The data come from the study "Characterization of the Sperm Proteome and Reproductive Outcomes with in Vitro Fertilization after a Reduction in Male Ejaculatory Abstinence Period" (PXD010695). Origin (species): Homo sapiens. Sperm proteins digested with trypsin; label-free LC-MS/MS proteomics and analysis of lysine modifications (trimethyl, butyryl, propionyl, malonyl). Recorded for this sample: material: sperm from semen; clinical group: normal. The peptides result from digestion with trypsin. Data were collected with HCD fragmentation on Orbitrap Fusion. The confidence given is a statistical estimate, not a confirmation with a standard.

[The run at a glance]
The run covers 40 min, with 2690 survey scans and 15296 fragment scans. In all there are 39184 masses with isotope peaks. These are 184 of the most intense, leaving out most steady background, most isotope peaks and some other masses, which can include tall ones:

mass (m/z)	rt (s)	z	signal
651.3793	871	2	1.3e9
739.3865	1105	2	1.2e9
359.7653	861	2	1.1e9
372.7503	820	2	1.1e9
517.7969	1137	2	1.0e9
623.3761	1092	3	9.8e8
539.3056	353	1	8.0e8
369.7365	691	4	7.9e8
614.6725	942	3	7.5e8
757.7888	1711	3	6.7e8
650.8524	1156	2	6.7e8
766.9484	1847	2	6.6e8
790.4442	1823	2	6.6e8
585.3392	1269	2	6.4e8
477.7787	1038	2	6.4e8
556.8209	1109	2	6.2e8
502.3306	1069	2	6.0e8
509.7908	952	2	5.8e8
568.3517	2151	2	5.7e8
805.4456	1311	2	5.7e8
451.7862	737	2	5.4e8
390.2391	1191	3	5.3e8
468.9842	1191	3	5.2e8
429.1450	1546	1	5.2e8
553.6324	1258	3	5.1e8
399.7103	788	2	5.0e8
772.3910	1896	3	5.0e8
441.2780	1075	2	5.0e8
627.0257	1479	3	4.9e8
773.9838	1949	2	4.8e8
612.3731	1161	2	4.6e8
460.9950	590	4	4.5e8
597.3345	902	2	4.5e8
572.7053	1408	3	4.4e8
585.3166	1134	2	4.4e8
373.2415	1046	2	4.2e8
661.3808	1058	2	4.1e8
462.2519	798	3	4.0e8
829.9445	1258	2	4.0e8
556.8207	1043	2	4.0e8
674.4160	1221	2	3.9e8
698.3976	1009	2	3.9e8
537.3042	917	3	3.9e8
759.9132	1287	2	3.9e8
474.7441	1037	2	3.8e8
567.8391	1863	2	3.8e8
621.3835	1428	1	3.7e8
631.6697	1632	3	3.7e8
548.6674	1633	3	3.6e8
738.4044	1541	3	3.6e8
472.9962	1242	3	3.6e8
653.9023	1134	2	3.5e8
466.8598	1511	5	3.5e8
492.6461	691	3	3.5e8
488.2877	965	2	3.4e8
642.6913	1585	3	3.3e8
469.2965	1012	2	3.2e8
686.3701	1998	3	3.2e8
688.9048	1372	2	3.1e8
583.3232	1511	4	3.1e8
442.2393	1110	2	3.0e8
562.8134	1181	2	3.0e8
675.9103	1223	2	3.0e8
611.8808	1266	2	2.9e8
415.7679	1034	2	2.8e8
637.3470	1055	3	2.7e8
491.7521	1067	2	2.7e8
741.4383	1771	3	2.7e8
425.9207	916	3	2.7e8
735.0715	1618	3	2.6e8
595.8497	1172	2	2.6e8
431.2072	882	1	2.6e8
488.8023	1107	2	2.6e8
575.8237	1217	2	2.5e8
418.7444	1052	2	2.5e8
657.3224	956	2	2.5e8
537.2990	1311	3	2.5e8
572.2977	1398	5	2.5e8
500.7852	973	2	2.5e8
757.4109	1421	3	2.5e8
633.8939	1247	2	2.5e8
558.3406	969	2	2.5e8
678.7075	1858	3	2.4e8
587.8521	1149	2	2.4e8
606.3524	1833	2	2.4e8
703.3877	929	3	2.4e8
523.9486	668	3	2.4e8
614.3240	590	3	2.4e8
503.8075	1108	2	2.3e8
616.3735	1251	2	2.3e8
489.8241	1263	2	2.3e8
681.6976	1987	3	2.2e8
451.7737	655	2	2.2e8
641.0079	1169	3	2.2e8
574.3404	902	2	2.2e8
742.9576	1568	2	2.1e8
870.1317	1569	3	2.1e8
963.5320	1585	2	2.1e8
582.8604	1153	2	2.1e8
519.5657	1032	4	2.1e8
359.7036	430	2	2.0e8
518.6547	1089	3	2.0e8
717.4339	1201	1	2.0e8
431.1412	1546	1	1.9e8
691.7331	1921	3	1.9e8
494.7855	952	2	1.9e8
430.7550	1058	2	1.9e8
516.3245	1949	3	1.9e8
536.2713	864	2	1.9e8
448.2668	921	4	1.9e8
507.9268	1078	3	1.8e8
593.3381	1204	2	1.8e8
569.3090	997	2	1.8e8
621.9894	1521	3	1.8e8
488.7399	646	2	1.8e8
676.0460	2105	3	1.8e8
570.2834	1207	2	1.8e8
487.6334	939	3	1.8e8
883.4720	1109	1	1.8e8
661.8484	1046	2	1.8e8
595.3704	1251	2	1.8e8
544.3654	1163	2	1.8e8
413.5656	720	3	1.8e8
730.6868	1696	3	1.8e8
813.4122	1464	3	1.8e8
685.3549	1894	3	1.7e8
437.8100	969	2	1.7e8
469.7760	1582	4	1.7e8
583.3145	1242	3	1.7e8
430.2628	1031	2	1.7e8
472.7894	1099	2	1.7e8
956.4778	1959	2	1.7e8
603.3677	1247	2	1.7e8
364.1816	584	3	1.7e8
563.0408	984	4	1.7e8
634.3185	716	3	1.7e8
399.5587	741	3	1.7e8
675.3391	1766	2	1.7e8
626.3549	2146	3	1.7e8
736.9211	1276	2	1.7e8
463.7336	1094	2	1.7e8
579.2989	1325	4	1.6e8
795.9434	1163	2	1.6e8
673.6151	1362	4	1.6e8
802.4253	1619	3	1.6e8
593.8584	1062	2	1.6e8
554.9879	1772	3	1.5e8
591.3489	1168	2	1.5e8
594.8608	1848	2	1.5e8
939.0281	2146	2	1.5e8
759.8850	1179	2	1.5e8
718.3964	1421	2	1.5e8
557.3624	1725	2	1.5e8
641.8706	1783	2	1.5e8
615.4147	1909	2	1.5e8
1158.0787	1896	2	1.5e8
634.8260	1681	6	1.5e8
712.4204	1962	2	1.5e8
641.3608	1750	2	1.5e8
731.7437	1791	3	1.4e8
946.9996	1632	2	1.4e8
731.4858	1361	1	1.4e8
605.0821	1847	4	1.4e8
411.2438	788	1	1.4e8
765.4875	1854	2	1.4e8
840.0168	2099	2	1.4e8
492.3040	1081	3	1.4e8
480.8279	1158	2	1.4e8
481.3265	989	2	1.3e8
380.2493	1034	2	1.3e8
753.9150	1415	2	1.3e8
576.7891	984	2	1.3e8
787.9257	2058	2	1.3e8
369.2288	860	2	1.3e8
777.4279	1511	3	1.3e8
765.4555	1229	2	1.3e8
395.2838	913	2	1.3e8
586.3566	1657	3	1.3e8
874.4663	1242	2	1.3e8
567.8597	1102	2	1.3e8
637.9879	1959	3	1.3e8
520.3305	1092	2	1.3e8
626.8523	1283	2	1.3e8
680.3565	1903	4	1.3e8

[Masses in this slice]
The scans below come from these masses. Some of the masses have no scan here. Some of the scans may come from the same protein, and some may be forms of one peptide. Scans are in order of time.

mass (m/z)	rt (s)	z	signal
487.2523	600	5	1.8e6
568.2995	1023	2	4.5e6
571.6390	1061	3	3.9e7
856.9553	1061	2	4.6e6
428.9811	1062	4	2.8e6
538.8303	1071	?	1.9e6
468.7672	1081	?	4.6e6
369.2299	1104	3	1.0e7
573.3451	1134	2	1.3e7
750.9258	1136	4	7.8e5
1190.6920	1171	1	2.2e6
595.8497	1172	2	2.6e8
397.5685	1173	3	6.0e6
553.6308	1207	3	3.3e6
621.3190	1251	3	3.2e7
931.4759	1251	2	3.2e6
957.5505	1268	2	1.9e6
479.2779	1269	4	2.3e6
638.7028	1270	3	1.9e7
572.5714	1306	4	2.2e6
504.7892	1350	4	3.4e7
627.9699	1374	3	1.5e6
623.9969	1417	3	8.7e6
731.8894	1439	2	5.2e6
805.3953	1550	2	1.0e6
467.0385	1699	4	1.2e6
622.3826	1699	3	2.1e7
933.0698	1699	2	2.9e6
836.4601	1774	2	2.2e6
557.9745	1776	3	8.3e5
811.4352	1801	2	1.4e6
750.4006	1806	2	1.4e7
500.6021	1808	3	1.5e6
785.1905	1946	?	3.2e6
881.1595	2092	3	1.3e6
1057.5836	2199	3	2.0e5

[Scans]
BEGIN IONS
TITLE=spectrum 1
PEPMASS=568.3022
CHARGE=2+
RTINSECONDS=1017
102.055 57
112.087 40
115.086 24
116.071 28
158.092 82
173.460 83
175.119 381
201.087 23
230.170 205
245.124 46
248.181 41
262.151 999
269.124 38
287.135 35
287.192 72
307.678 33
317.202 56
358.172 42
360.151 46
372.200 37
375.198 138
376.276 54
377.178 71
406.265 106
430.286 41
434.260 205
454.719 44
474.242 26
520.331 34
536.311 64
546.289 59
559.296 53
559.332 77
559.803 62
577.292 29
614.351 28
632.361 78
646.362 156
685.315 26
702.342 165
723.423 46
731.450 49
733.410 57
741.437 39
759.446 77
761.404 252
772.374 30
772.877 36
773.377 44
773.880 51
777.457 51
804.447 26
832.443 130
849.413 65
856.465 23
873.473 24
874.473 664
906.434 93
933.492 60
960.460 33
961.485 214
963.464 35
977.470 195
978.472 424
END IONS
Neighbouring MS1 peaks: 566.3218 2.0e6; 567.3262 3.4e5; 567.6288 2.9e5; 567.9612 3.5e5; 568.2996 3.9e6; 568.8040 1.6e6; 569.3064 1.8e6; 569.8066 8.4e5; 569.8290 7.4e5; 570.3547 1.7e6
Fragment ions:
175.119,y1 +R
375.198,y3 +AE
702.342,y6 +PTE
849.413,y7 +F
287.192,b1 +(tmt)-G
434.260,b2 +F
632.361,b4 +PT
761.404,b5 +E
832.443,b6 +A
961.485,b7 +E
158.092,y1-NH3
287.135,y2-NH3
358.172,y3-NH3
685.315,y6-NH3
614.351,b4-H2O
406.265,a2
733.410,a5
804.447,a6
933.492,a7
559.296,precursor-H2O²⁺
102.055,imm(E)
112.087,imm(R-NH3)
230.170,intact tag
559.803,precursor-H2O²⁺ iso1
First choice: (tmt)-GFPTEAER
Est. probability: 99%

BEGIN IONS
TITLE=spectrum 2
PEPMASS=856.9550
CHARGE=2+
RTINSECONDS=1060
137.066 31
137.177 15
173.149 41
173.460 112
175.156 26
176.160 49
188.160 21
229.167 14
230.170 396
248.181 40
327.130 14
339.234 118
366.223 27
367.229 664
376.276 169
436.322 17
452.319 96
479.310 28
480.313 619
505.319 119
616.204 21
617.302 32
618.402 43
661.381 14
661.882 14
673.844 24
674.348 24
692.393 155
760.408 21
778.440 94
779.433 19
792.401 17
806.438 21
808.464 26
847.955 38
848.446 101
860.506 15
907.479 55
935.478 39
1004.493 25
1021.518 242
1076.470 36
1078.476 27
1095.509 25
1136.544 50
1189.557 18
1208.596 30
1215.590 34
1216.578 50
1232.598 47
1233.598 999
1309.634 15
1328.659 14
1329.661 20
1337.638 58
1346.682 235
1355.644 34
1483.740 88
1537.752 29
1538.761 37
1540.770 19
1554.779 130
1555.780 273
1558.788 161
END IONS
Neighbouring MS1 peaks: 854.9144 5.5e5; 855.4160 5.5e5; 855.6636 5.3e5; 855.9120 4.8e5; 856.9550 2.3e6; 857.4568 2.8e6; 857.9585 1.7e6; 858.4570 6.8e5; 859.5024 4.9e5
Fragment ions:
376.276,y1 +K(tmt)
505.319,y2 +E
618.402,y3 +I
778.440,y4 +C(cam)
907.479,y5 +E
1021.518,y6 +N
1136.544,y7 +D
1233.598,y8 +P
617.302,y8²⁺
1346.682,y9 +L
673.844,y9²⁺
367.229,b1 +(tmt)-H
480.313,b2 +L
692.393,b4 +PD
806.438,b5 +N
935.478,b6 +E
1095.509,b7 +C(cam)
1208.596,b8 +I
1337.638,b9 +E
1004.493,y6-NH3
1215.590,y8-H2O
1216.578,y8-NH3
1329.661,y9-NH3
1078.476,b7-NH3
339.234,a1
452.319,a2
1309.634,a9
847.955,precursor-H2O²⁺
848.446,precursor-NH3²⁺
327.130,int. PDN
616.204,int. PDNEC(cam)
230.170,intact tag
674.348,y9²⁺ iso1
First choice: (tmt)-HLPDNEC(cam)IEK(tmt)
Est. probability: 99%

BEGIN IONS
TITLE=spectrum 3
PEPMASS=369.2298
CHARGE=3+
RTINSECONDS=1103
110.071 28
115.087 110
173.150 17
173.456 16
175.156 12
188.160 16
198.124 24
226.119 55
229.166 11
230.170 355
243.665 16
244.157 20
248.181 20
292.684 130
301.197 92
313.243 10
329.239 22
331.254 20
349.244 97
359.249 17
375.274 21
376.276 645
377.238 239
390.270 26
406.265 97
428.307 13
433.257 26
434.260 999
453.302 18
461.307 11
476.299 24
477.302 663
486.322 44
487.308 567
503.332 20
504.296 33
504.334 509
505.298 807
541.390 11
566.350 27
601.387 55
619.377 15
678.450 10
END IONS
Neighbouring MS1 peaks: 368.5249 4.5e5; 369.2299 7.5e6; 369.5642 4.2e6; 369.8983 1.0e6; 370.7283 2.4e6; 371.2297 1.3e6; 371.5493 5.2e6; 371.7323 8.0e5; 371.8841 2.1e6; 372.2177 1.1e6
Fragment ions:
376.276,y1 +K(tmt)
504.334,y3 +AG
601.387,y4 +P
301.197,y4²⁺
505.298,b3 +(tmt)-AFG
359.249,y1-NH3
486.322,y3-H2O
487.308,y3-NH3
244.157,y3-NH3²⁺
292.684,y4-NH3²⁺
477.302,a3
226.119,int. GPA
230.170,intact tag
First choice: (tmt)-AFGPAGK(tmt)
Est. probability: 70%

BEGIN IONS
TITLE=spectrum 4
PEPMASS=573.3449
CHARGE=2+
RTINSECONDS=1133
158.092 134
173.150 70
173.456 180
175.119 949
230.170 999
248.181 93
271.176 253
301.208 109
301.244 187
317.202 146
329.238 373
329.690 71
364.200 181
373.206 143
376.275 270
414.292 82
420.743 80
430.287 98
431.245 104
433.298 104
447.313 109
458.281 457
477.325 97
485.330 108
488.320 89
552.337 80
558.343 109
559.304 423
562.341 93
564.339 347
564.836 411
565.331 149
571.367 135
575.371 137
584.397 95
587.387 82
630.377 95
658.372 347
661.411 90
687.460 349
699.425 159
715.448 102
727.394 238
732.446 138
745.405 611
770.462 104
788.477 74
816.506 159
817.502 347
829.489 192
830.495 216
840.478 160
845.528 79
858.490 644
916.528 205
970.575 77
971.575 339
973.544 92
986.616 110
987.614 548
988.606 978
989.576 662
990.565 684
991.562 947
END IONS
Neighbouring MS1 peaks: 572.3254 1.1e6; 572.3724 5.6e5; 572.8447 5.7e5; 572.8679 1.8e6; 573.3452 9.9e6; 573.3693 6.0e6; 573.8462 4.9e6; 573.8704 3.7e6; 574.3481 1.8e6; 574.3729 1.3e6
Fragment ions:
175.119,y1 +R
488.320,y4 +SLL
587.387,y5 +V
715.448,y6 +Q
829.489,y7 +N
317.202,b1 +(tmt)-S
431.245,b2 +N
559.304,b3 +Q
658.372,b4 +V
745.405,b5 +S
858.490,b6 +L
971.575,b7 +L
158.092,y1-NH3
271.176,y2-NH3
727.394,b5-H2O
840.478,b6-H2O
630.377,a4
830.495,a6
564.339,precursor-H2O²⁺
564.836,precursor-NH3²⁺
230.170,intact tag
First choice: (tmt)-SNQVSLLR
Est. probability: 99%

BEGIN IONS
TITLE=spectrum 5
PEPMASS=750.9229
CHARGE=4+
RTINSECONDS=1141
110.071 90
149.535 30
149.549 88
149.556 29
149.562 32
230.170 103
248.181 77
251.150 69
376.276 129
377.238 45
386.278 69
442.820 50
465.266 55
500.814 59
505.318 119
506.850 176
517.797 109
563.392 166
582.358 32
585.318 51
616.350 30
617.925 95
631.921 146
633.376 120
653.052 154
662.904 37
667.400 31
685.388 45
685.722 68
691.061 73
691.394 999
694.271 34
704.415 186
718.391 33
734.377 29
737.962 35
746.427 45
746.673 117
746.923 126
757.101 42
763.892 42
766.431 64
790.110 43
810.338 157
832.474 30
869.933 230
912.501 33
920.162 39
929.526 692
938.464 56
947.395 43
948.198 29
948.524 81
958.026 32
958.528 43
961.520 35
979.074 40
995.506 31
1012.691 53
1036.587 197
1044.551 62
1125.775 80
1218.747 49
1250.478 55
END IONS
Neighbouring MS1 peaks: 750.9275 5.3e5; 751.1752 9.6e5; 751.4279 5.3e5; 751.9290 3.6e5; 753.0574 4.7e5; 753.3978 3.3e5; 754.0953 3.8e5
Fragment ions:
376.276,y1 +K(tmt)
505.318,y2 +E
633.376,y3 +Q
704.415,y4 +A
832.474,y5 +Q
929.526,y6 +P
465.266,y6²⁺
1044.551,y7 +D
763.892,y11²⁺
869.933,y13²⁺ +PD
938.464,y14²⁺ +H
386.278,b3²⁺ +(tmt)-K(tmt)LA
442.820,b4²⁺ +L
1012.691,b5 +Q
506.850,b5²⁺
1125.775,b6 +L
563.392,b6²⁺
631.921,b7²⁺ +H
737.962,b9²⁺ +PD
582.358,b11³⁺ +RN
979.074,b13²⁺ +PD
653.052,b13³⁺
1036.587,b14²⁺ +D
691.394,b14³⁺
766.431,b16³⁺ +PQ
790.110,b17³⁺ +A
616.350,y3-NH3
912.501,y6-NH3
746.427,precursor-H2O⁴⁺
746.673,precursor-NH3⁴⁺
251.150,int. LH
110.071,imm(H)
230.170,intact tag
746.923,precursor-NH3⁴⁺ iso1
First choice: (tmt)-K(tmt)LALQLHPDRNPDDPQAQEK(tmt)
Est. probability: 99%

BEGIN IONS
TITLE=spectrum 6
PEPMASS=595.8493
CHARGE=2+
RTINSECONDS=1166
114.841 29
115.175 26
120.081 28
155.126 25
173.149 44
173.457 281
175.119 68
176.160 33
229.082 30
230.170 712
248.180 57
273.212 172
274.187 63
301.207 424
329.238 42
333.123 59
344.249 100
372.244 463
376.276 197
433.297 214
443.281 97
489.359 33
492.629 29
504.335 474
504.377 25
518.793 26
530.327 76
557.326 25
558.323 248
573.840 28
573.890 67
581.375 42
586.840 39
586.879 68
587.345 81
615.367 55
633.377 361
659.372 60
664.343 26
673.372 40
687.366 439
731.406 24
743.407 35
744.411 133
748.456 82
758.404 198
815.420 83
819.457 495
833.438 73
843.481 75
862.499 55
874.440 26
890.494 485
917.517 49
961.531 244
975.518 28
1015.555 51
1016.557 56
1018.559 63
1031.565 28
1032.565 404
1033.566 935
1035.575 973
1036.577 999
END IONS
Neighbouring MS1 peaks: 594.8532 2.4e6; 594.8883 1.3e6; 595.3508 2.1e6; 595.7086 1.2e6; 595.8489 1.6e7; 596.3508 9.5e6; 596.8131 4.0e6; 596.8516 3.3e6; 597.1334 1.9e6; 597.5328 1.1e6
Fragment ions:
376.276,y1 +K(tmt)
433.297,y2 +G
504.335,y3 +A
633.377,y4 +E
819.457,y5 +W
890.494,y6 +A
301.207,b1 +(tmt)-A
372.244,b2 +A
558.323,b3 +W
687.366,b4 +E
758.404,b5 +A
815.420,b6 +G
615.367,y4-H2O
273.212,a1
344.249,a2
530.327,a3
659.372,a4
586.840,precursor-H2O²⁺
230.170,intact tag
First choice: (tmt)-AAWEAGK(tmt)
Est. probability: 99%

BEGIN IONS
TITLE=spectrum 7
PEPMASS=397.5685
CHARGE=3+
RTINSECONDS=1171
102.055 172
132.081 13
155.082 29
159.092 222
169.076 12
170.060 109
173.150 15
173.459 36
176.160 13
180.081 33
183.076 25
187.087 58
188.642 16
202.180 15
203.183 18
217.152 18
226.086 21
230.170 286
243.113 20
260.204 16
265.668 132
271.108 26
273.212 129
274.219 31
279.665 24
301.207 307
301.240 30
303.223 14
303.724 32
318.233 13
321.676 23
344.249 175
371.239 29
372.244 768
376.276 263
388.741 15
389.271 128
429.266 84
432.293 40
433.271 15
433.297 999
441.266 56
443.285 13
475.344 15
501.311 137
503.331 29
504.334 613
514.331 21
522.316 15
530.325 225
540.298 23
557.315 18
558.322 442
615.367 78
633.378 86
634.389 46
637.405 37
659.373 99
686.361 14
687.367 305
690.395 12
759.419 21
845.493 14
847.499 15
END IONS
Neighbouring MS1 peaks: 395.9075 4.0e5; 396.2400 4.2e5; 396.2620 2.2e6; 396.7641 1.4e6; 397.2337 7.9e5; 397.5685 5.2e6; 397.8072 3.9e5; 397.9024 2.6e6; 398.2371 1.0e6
Same neutral mass as scan 6, at another charge and at about the same time. The peaks in common include scan 6's b1, b2, b3, b4, y1, y2, y3 and y4.
Fragment ions:
376.276,y1 +K(tmt)
188.642,y1²⁺
433.297,y2 +G
217.152,y2²⁺
504.334,y3 +A
633.378,y4 +E
301.207,b1 +(tmt)-A
372.244,b2 +A
558.322,b3 +W
687.367,b4 +E
615.367,y4-H2O
273.212,a1
344.249,a2
530.325,a3
659.373,a4
102.055,imm(E)
159.092,imm(W)
230.170,intact tag
First choice: (tmt)-AAWEAGK(tmt)
Est. probability: 99%

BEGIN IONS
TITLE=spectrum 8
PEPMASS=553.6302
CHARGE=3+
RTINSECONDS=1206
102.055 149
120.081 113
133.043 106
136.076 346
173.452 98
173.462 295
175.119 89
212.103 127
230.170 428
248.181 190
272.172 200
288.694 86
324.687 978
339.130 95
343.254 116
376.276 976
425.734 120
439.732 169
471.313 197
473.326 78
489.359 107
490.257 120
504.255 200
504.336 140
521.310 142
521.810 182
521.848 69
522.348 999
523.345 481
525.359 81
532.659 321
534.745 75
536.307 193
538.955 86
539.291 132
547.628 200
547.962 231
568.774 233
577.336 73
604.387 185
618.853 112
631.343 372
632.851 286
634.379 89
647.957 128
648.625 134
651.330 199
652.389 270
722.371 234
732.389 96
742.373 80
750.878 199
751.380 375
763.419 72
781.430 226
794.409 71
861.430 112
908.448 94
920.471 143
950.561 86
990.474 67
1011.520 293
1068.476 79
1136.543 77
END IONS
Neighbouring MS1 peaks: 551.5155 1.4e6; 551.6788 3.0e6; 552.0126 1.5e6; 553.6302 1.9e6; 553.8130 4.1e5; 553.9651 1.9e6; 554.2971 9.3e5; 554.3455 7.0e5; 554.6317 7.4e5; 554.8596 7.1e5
Fragment ions:
376.276,y1 +K(tmt)
523.345,y2 +F
652.389,y3 +E
781.430,y4 +E
1011.520,y6 +TE
324.687,b3²⁺ +(tmt)-RFD
439.732,b5²⁺ +TE
504.255,b6²⁺ +E
1136.543,b7 +E
568.774,b7²⁺
634.379,y3-H2O
763.419,y4-H2O
631.343,b3-NH3
732.389,b4-NH3
861.430,b5-NH3
990.474,b6-NH3
547.628,precursor-H2O³⁺
102.055,imm(E)
120.081,imm(F)
230.170,intact tag
547.962,precursor-H2O³⁺ iso1
First choice: (tmt)-RFDTEEEFK(tmt)
Est. probability: 99%

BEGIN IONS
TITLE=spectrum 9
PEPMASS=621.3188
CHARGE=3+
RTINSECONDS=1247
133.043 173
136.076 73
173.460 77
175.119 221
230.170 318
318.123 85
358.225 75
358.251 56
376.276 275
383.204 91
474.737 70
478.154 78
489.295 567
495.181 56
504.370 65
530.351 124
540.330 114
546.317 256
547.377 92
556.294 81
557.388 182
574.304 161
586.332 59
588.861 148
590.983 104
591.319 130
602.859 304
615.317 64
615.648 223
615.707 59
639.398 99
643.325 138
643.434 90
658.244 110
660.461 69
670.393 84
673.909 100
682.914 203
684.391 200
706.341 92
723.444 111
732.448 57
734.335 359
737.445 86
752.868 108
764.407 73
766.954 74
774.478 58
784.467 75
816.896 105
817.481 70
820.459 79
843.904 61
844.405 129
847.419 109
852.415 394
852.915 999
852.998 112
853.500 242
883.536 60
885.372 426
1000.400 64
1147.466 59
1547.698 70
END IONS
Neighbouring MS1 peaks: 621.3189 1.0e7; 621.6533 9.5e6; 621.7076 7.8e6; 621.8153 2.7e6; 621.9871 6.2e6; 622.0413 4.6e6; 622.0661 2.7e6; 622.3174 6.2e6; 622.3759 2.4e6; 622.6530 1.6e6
Fragment ions:
175.119,y1 +R
495.181,y3 +C(cam)C(cam)
658.244,y4 +Y
885.372,y6 +NL
1000.400,y7 +D
1147.466,y8 +F
752.868,y9²⁺ +K(tmt)
358.225,b1 +(tmt)-Q
358.251,b2²⁺ +K(tmt)
489.295,b4²⁺ +FD
546.317,b5²⁺ +N
602.859,b6²⁺ +L
684.391,b7²⁺ +Y
764.407,b8²⁺ +C(cam)
318.123,y2-NH3
478.154,y3-NH3
615.317,precursor-H2O³⁺
615.648,precursor-NH3³⁺
133.043,imm(C(cam))
136.076,imm(Y)
230.170,intact tag
First choice: (tmt)-QK(tmt)FDNLYC(cam)C(cam)R
Est. probability: 99%

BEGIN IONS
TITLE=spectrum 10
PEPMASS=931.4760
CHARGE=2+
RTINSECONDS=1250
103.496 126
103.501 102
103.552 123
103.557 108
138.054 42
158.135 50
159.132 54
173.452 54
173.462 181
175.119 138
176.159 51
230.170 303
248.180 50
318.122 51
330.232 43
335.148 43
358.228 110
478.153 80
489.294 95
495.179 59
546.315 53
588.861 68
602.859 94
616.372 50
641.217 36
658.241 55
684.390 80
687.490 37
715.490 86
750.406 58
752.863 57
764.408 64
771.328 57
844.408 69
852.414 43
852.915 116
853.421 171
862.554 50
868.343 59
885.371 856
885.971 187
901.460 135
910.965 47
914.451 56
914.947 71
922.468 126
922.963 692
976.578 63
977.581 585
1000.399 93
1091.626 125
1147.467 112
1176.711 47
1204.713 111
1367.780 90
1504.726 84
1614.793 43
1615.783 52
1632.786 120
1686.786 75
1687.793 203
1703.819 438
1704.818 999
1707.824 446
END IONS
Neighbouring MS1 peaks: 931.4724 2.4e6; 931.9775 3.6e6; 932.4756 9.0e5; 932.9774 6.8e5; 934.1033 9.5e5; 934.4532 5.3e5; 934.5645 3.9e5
The same neutral mass as scan 9, at another charge and at about the same time. Recurring here: that scan's b8²⁺, y1, y3, y4, y6, y7, y8 and y9²⁺.
Fragment ions:
175.119,y1 +R
335.148,y2 +C(cam)
495.179,y3 +C(cam)
658.241,y4 +Y
771.328,y5 +L
885.371,y6 +N
1000.399,y7 +D
1147.467,y8 +F
1504.726,y9 +K(tmt)
752.863,y9²⁺
358.228,b1 +(tmt)-Q
715.490,b2 +K(tmt)
862.554,b3 +F
977.581,b4 +D
1091.626,b5 +N
546.315,b5²⁺
1204.713,b6 +L
602.859,b6²⁺
1367.780,b7 +Y
684.390,b7²⁺
764.408,b8²⁺ +C(cam)
318.122,y2-NH3
478.153,y3-NH3
641.217,y4-NH3
868.343,y6-NH3
330.232,a1
687.490,a2
1176.711,a6
922.468,precursor-H2O²⁺
922.963,precursor-NH3²⁺
230.170,intact tag
First choice: (tmt)-QK(tmt)FDNLYC(cam)C(cam)R
Est. probability: 99%

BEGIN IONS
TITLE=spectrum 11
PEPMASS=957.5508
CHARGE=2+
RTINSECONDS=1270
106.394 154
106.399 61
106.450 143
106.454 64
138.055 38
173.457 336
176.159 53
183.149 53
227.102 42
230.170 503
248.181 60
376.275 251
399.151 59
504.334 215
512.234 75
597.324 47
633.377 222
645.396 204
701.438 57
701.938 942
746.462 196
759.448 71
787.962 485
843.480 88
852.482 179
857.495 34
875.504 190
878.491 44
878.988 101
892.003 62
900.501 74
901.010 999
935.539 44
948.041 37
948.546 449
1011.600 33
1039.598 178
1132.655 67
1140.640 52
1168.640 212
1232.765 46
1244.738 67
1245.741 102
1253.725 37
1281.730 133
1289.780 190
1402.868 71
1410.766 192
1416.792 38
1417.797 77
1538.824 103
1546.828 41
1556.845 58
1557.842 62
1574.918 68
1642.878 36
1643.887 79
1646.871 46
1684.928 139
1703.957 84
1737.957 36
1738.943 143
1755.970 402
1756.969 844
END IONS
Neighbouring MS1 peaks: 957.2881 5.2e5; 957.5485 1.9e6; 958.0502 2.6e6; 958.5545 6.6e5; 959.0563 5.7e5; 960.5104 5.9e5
Fragment ions:
376.275,y1 +K(tmt)
504.334,y2 +Q
633.377,y3 +E
746.462,y4 +I
875.504,y5 +E
1232.765,y6 +K(tmt)
1289.780,y7 +G
645.396,y7²⁺
1402.868,y8 +L
701.938,y8²⁺
759.448,y9²⁺ +D
1574.918,y10 +G
787.962,y10²⁺
1703.957,y11 +E
852.482,y11²⁺
901.010,y12²⁺ +P
512.234,b5
1039.598,b8 +LGK(tmt)
1168.640,b9 +E
1281.730,b10 +I
1410.766,b11 +E
1538.824,b12 +Q
857.495,y5-H2O
843.480,y11-H2O²⁺
892.003,y12-H2O²⁺
183.149,a2
1011.600,a8
1140.640,a9
1253.725,a10
948.546,precursor-H2O²⁺
227.102,int. PE
399.151,int. PEGD
230.170,intact tag
First choice: LPEGDLGK(tmt)EIEQK(tmt)
Est. probability: 99%

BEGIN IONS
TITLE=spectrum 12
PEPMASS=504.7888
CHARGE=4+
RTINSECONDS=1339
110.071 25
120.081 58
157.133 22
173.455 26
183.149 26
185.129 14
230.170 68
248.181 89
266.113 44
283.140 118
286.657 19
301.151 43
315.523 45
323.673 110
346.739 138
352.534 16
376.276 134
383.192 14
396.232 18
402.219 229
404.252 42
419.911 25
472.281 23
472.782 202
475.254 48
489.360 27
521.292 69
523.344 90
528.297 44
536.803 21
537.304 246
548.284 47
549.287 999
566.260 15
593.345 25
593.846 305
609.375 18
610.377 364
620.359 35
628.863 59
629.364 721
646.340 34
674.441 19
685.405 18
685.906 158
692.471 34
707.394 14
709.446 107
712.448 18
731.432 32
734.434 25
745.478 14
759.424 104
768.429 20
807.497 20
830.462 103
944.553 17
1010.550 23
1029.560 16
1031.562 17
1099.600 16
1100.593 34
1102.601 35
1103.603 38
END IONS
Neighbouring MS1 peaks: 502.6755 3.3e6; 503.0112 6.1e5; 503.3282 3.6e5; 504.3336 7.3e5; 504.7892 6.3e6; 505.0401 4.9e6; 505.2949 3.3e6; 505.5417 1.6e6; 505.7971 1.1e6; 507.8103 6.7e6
Fragment ions: -
First choice: no confident match

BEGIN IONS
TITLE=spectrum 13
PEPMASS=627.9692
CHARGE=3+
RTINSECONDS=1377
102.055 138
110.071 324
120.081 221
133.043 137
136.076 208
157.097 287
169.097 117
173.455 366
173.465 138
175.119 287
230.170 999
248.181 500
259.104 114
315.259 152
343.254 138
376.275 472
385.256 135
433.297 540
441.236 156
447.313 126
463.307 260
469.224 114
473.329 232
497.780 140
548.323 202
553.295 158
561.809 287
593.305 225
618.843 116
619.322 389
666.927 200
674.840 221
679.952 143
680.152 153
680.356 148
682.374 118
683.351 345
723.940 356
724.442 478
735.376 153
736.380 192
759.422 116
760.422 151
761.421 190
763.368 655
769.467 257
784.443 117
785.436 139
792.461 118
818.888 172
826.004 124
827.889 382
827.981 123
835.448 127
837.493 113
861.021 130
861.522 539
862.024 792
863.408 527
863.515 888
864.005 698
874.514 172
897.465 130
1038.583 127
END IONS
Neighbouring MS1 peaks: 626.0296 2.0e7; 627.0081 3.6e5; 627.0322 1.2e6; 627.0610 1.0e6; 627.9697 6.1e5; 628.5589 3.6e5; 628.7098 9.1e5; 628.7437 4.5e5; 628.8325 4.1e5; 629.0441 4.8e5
Fragment ions: -
First choice: unidentified

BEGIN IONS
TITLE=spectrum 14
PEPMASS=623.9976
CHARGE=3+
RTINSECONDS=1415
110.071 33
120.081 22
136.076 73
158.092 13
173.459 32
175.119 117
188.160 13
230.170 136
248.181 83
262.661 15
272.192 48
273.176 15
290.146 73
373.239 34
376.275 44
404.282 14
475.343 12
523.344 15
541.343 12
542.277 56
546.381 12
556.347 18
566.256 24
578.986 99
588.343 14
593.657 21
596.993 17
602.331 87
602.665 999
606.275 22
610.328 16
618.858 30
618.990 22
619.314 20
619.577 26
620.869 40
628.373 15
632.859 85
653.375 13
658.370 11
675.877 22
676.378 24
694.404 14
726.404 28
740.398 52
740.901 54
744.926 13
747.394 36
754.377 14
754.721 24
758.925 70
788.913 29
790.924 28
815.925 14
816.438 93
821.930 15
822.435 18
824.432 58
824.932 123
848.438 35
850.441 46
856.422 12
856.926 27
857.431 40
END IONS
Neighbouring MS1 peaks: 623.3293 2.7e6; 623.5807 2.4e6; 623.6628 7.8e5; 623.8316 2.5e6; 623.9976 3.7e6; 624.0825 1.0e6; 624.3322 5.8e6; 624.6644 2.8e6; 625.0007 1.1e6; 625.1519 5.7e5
Fragment ions:
175.119,y1 +R
290.146,y2 +D
566.256,y4 +FE
632.859,y8²⁺
747.394,y10²⁺ +ND
606.275,b3 +(tmt)-M(ox)ND
588.343,b6²⁺ +IVK(tmt)
726.404,b8²⁺ +EF
790.924,b9²⁺ +E
848.438,b10²⁺ +D
158.092,y1-NH3
542.277,b3-CH4SO
602.665,precursor-CH4SO³⁺
120.081,imm(F)
230.170,intact tag
First choice: (tmt)-M(ox)NDIVK(tmt)EFEDR
Est. probability: 90%

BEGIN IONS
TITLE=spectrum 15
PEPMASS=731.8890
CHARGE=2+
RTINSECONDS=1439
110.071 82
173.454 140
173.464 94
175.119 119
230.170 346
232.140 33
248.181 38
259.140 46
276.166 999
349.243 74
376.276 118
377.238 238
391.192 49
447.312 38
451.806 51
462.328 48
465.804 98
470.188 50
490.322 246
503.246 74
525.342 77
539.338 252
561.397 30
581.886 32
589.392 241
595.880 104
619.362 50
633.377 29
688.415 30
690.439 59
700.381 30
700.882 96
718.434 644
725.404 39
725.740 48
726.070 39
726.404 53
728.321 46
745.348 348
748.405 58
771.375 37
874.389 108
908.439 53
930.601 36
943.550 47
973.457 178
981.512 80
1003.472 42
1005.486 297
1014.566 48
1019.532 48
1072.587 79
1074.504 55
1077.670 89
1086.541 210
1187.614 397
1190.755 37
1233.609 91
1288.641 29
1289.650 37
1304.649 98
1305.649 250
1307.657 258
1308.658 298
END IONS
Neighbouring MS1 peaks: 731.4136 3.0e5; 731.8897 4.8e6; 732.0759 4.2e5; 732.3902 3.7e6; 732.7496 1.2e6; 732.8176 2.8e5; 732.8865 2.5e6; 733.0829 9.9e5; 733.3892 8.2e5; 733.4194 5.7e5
Fragment ions:
175.119,y1 +R
276.166,y2 +T
391.192,y3 +D
745.348,y6 +PQE
874.389,y7 +E
973.457,y8 +V
1086.541,y9 +L
377.238,b1 +(tmt)-F
490.322,b2 +L
589.392,b3 +V
718.434,b4 +E
943.550,b6 +PQ
1072.587,b7 +E
1187.614,b8 +D
259.140,y2-NH3
728.321,y6-NH3
349.243,a1
462.328,a2
561.397,a3
690.439,a4
470.188,int. PQED
230.170,intact tag
First choice: (tmt)-FLVEPQEDTR
Est. probability: 99%

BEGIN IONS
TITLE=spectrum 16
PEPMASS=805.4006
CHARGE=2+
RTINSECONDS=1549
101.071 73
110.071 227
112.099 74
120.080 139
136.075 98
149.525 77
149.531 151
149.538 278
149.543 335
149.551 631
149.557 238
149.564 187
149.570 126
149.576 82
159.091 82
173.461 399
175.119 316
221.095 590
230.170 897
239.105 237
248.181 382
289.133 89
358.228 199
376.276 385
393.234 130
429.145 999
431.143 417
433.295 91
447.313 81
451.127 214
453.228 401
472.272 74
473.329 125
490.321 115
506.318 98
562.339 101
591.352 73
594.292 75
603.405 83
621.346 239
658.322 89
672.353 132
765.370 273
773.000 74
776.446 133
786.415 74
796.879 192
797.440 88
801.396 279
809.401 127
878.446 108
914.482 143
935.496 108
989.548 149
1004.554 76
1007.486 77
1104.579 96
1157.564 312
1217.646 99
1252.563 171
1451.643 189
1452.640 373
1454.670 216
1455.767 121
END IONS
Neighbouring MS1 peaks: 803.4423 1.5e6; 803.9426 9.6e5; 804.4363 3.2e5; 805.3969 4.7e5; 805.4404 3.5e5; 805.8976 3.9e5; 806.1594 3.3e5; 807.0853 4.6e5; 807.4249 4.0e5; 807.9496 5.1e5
Fragment ions:
175.119,y1 +R
453.228,y3 +FM
809.401,y6 +LQD
1252.563,y10
358.228,b1 +(tmt)-Q
472.272,b2 +N
672.353,b4 +AE
801.396,b5 +E
914.482,b6 +L
1157.564,b8 +QD
289.133,y2-NH3
796.879,precursor-NH3²⁺
101.071,imm(Q)
120.080,imm(F)
230.170,intact tag
First choice: (tmt)-QNAEELQDFMR
Est. probability: 90%

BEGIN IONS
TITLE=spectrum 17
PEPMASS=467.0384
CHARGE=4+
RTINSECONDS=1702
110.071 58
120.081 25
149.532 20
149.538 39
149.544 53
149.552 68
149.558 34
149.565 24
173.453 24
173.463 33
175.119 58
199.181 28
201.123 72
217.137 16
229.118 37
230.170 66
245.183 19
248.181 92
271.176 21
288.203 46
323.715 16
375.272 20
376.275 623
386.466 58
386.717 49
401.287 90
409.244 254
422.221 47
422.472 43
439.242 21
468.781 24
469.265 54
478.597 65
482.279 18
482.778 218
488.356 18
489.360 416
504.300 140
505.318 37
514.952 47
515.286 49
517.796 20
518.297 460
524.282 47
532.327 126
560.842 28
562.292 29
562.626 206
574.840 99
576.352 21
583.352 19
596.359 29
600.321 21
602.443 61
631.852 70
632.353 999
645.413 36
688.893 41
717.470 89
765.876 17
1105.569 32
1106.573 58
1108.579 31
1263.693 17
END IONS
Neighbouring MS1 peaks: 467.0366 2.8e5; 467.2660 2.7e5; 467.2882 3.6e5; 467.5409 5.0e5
Fragment ions:
376.275,y1 +K(tmt)
489.360,y2 +I
245.183,y2²⁺
602.443,y3 +I
717.470,y4 +D
409.244,b3²⁺ +(tmt)-DK(tmt)D
482.778,b4²⁺ +F
518.297,b5²⁺ +A
574.840,b6²⁺ +I
1263.693,b7 +D
632.353,b7²⁺
688.893,b8²⁺ +I
201.123,int. ID-CO
229.118,int. ID
120.081,imm(F)
230.170,intact tag
First choice: (tmt)-DK(tmt)DFAIDIIK(tmt)
Est. probability: 99%

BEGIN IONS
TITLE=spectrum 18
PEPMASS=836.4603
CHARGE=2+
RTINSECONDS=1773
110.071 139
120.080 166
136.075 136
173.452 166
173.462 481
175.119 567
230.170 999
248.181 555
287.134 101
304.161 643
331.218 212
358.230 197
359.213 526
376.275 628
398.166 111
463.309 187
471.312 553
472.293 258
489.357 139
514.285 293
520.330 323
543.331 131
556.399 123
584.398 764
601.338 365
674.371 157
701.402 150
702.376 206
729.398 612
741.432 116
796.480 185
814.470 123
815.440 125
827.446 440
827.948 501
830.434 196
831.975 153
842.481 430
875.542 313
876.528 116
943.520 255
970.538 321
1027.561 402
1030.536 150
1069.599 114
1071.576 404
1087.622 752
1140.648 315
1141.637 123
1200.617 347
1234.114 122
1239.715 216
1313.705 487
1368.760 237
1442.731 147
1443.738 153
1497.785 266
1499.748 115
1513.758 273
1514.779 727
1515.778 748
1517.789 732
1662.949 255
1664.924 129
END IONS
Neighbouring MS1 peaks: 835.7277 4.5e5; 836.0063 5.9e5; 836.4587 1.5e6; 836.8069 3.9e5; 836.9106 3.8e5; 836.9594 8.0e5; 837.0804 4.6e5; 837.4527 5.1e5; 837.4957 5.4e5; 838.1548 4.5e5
Fragment ions:
175.119,y1 +R
304.161,y2 +E
702.376,y6
830.434,y7 +Q
943.520,y8 +L
1071.576,y9 +Q
1200.617,y10 +E
1313.705,y11 +L
359.213,b1 +(tmt)-E
472.293,b2 +L
601.338,b3 +E
729.398,b4 +Q
842.481,b5 +L
970.538,b6 +Q
1027.561,b7 +G
1140.648,b8 +L
1239.715,b9 +V
1368.760,b10 +E
1497.785,b11 +E
287.134,y2-NH3
331.218,a1
701.402,a4
827.446,precursor-H2O²⁺
827.948,precursor-NH3²⁺
230.170,intact tag
First choice: (tmt)-ELEQLQGLVEER
Est. probability: 99%

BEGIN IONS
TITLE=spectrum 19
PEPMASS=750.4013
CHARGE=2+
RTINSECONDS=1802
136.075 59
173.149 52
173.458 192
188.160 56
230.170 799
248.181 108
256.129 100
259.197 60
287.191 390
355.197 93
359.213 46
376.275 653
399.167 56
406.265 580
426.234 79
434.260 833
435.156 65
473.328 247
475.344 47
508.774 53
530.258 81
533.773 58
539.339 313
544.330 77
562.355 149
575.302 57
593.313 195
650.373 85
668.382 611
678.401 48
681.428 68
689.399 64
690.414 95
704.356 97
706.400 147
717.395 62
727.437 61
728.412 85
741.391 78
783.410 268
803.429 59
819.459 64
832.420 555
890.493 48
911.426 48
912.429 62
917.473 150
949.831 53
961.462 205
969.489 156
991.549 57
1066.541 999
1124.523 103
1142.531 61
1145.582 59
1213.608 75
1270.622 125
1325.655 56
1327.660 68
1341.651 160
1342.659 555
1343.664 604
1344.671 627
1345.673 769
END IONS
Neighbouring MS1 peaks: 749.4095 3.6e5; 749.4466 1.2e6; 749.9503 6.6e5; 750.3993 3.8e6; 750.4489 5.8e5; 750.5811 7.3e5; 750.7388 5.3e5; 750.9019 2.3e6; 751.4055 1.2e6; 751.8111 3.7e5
Fragment ions:
376.275,y1 +K(tmt)
539.339,y2 +Y
668.382,y3 +E
783.410,y4 +D
969.489,y5 +W
1066.541,y6 +P
533.773,y6²⁺
1213.608,y7 +F
287.191,b1 +(tmt)-G
434.260,b2 +F
717.395,b4 +PW
832.420,b5 +D
961.462,b6 +E
1124.523,b7 +Y
650.373,y3-H2O
259.197,a1
406.265,a2
689.399,a4
741.391,precursor-H2O²⁺
399.167,int. PWD
136.075,imm(Y)
230.170,intact tag
First choice: (tmt)-GFPWDEYK(tmt)
Est. probability: 99%

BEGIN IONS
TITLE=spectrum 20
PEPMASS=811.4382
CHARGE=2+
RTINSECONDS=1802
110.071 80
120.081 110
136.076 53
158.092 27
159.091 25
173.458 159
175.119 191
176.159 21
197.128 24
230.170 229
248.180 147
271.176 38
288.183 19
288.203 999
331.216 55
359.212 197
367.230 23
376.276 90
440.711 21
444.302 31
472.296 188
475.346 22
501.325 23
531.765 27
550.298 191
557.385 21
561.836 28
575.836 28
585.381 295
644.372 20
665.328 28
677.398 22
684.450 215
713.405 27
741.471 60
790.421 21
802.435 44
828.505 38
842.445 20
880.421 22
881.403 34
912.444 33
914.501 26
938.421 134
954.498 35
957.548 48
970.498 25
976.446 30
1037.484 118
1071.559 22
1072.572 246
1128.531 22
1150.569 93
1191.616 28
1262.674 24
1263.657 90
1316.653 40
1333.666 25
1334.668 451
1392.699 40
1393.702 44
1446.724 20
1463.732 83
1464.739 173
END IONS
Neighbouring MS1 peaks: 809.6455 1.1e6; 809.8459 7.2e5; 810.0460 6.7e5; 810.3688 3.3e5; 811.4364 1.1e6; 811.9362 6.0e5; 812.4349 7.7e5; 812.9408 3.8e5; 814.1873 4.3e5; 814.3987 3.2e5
Fragment ions:
175.119,y1 +R
288.203,y2 +I
550.298,y4 +FD
665.328,y5 +D
881.403,y7 +SE
938.421,y8 +G
1037.484,y9 +V
1150.569,y10 +L
1263.657,y11 +L
359.212,b1 +(tmt)-E
472.296,b2 +L
585.381,b3 +L
684.450,b4 +V
741.471,b5 +G
828.505,b6 +S
957.548,b7 +E
1072.572,b8 +D
1334.668,b10 +FD
158.092,y1-NH3
271.176,y2-NH3
1316.653,b10-H2O
331.216,a1
444.302,a2
557.385,a3
802.435,precursor-H2O²⁺
120.081,imm(F)
230.170,intact tag
First choice: (tmt)-ELLVGSEDFDIR
Est. probability: 99%

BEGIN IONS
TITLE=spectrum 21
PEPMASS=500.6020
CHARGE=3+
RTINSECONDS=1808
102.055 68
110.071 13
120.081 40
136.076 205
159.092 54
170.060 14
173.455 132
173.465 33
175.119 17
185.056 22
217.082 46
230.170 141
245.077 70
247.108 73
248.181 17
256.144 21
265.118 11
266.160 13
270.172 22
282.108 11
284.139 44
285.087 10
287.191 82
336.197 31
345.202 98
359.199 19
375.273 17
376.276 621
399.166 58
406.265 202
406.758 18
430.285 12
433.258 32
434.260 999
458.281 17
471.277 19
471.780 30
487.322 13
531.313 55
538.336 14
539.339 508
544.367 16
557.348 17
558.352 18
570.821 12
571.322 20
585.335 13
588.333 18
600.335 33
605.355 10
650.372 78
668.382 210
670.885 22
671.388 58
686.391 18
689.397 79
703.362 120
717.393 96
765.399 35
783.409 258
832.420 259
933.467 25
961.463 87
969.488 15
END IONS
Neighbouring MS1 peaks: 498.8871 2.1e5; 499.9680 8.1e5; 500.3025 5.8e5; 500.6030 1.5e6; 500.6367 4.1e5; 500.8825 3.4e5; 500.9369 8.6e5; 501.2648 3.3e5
Same neutral mass as scan 19, at another charge and at about the same time. Shared peaks include that scan's b4, b5, b6, y1, y2, y3, y4 and y5.
Fragment ions:
376.276,y1 +K(tmt)
539.339,y2 +Y
270.172,y2²⁺
668.382,y3 +E
783.409,y4 +D
969.488,y5 +W
287.191,b1 +(tmt)-G
434.260,b2 +F
531.313,b3 +P
717.393,b4 +W
832.420,b5 +D
961.463,b6 +E
650.372,y3-H2O
765.399,y4-H2O
406.265,a2
689.397,a4
933.467,a6
217.082,int. DE-CO
245.077,int. DE
256.144,int. PW-CO
284.139,int. PW
399.166,int. PWD
102.055,imm(E)
120.081,imm(F)
136.076,imm(Y)
159.092,imm(W)
230.170,intact tag
First choice: (tmt)-GFPWDEYK(tmt)
Est. probability: 99%

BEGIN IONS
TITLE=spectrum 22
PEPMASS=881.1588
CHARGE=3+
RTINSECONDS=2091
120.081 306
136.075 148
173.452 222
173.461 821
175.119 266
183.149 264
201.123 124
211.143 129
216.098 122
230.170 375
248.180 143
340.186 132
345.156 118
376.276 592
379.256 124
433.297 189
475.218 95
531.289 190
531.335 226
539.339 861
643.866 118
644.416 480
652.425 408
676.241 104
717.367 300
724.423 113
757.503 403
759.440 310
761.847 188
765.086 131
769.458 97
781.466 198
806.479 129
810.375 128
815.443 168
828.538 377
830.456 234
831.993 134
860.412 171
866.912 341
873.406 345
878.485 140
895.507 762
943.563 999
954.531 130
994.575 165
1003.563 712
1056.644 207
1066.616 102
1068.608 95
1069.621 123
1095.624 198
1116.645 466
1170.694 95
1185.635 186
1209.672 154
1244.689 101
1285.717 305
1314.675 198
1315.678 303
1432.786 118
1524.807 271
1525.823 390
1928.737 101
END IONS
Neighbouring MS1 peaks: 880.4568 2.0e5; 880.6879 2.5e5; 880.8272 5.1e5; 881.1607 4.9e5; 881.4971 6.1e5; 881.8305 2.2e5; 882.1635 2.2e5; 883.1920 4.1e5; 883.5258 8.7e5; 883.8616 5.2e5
Fragment ions:
376.276,y1 +K(tmt)
539.339,y2 +Y
652.425,y3 +I
781.466,y4 +E
895.507,y5 +N
994.575,y6 +V
1095.624,y7 +T
1209.672,y8 +N
531.335,b3 +(tmt)-TTV
644.416,b4 +L
757.503,b5 +L
828.538,b6 +A
943.563,b7 +D
1056.644,b8 +I
1170.694,b9 +N
1285.717,b10 +D
1432.786,b11 +F
878.485,y5-NH3
201.123,int. TV
216.098,int. NT
120.081,imm(F)
136.075,imm(Y)
230.170,intact tag
First choice: (tmt)-TTVLLADINDFNTVNEIYK(tmt)
Est. probability: 90%

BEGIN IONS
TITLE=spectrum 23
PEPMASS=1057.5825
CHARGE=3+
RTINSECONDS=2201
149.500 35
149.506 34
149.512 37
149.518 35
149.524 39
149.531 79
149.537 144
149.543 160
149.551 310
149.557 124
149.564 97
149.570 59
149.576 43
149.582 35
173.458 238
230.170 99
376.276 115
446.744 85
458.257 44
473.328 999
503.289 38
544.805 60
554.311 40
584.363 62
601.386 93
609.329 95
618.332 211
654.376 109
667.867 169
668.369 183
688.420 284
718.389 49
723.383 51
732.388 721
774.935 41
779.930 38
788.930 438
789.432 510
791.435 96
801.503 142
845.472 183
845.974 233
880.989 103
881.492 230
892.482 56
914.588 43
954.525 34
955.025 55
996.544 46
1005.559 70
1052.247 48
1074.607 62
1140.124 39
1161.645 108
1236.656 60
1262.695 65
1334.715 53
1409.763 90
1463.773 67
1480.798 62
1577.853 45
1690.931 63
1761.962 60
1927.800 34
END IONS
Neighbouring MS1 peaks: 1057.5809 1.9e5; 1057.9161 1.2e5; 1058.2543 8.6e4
Fragment ions:
376.276,y1 +K(tmt)
473.328,y2 +P
601.386,y3 +Q
688.420,y4 +S
801.503,y5 +L
914.588,y6 +L
1074.607,y7 +C(cam)
1161.645,y8 +S
1262.695,y9 +T
1409.763,y10 +F
1480.798,y11 +A
458.257,b2 +(tmt)-NN
654.376,b4 +PV
791.435,b5 +H
892.482,b6 +T
446.744,b6²⁺
1005.559,b7 +L
503.289,b7²⁺
618.332,b9²⁺ +TE
1334.715,b10 +V
667.867,b10²⁺
1463.773,b11 +E
732.388,b11²⁺
788.930,b12²⁺ +L
845.472,b13²⁺ +L
880.989,b14²⁺ +A
954.525,b15²⁺ +F
584.363,y3-NH3
544.805,b8-H2O²⁺
609.329,b9-H2O²⁺
723.383,b11-H2O²⁺
779.930,b12-H2O²⁺
996.544,b16-NH3²⁺
230.170,intact tag
668.369,b10²⁺ iso1
789.432,b12²⁺ iso1
845.974,b13²⁺ iso1
881.492,b14²⁺ iso1
955.025,b15²⁺ iso1
First choice: (tmt)-NNPVHTLTEVELLAFTSC(cam)LLSQPK(tmt) picked at isotope +1
Est. probability: 99%

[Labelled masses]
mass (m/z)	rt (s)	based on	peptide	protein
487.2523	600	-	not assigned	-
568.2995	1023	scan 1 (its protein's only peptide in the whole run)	(tmt)-GFPTEAER	TTC27 (rests on one peptide)
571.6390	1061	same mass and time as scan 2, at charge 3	(tmt)-HLPDNEC(cam)IEK(tmt)	RARS1
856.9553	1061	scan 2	(tmt)-HLPDNEC(cam)IEK(tmt)	RARS1
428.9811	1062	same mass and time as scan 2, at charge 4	(tmt)-HLPDNEC(cam)IEK(tmt)	RARS1
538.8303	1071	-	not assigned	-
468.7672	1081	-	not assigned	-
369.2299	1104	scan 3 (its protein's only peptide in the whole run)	(tmt)-AFGPAGK(tmt) (uncertain)	SLC38A5, if the peptide is right (rests on one peptide)
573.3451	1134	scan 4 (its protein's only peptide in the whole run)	(tmt)-SNQVSLLR	SPATA45 (rests on one peptide)
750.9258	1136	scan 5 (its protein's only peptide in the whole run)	(tmt)-K(tmt)LALQLHPDRNPDDPQAQEK(tmt)	DNAJB11 (rests on one peptide)
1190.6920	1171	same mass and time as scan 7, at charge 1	(tmt)-AAWEAGK(tmt)	ACAT1
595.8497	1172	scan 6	(tmt)-AAWEAGK(tmt)	ACAT1
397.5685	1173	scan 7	(tmt)-AAWEAGK(tmt)	ACAT1
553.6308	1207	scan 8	(tmt)-RFDTEEEFK(tmt)	RARS1
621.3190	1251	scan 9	(tmt)-QK(tmt)FDNLYC(cam)C(cam)R	AHCYL1 (or a close relative)
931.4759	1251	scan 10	(tmt)-QK(tmt)FDNLYC(cam)C(cam)R	AHCYL1 (or a close relative)
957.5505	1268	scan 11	LPEGDLGK(tmt)EIEQK(tmt)	EIF5A (or a close relative)
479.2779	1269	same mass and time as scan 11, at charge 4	LPEGDLGK(tmt)EIEQK(tmt)	EIF5A (or a close relative)
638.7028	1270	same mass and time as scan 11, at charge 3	LPEGDLGK(tmt)EIEQK(tmt)	EIF5A (or a close relative)
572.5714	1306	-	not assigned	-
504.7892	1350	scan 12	not assigned	-
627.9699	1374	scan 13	not assigned	-
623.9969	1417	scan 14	(tmt)-M(ox)NDIVK(tmt)EFEDR	RARS1
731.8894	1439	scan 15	(tmt)-FLVEPQEDTR	USP11
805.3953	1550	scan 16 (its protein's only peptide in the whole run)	(tmt)-QNAEELQDFMR	RPAP3 (rests on one peptide)
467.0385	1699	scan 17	(tmt)-DK(tmt)DFAIDIIK(tmt)	PPA1
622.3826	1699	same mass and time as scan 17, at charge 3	(tmt)-DK(tmt)DFAIDIIK(tmt)	PPA1
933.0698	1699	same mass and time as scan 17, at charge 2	(tmt)-DK(tmt)DFAIDIIK(tmt)	PPA1
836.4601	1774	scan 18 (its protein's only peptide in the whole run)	(tmt)-ELEQLQGLVEER	CFAP119 (rests on one peptide)
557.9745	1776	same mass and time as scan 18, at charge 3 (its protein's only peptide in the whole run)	(tmt)-ELEQLQGLVEER	CFAP119 (rests on one peptide)
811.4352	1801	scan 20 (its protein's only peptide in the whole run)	(tmt)-ELLVGSEDFDIR	BBS2 (rests on one peptide)
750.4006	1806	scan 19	(tmt)-GFPWDEYK(tmt)	FAF1
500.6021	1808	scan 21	(tmt)-GFPWDEYK(tmt)	FAF1
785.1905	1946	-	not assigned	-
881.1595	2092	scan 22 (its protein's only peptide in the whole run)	(tmt)-TTVLLADINDFNTVNEIYK(tmt)	RIDA (rests on one peptide)
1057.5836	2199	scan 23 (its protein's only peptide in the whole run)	(tmt)-NNPVHTLTEVELLAFTSC(cam)LLSQPK(tmt) picked at isotope +1	TTC27 (rests on one peptide)

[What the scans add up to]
- Scans 1 and 23: 2 peptides of Tetratricopeptide repeat protein 27 (TTC27, Q6P3X3). These scans cover residues 11-18 and 357-380 of its 843 residues.
- Scans 2, 8 and 14: 3 peptides of Arginine--tRNA ligase, cytoplasmic (RARS1, P54136). These scans cover residues 144-153, 279-287 and 342-352 of its 660 residues.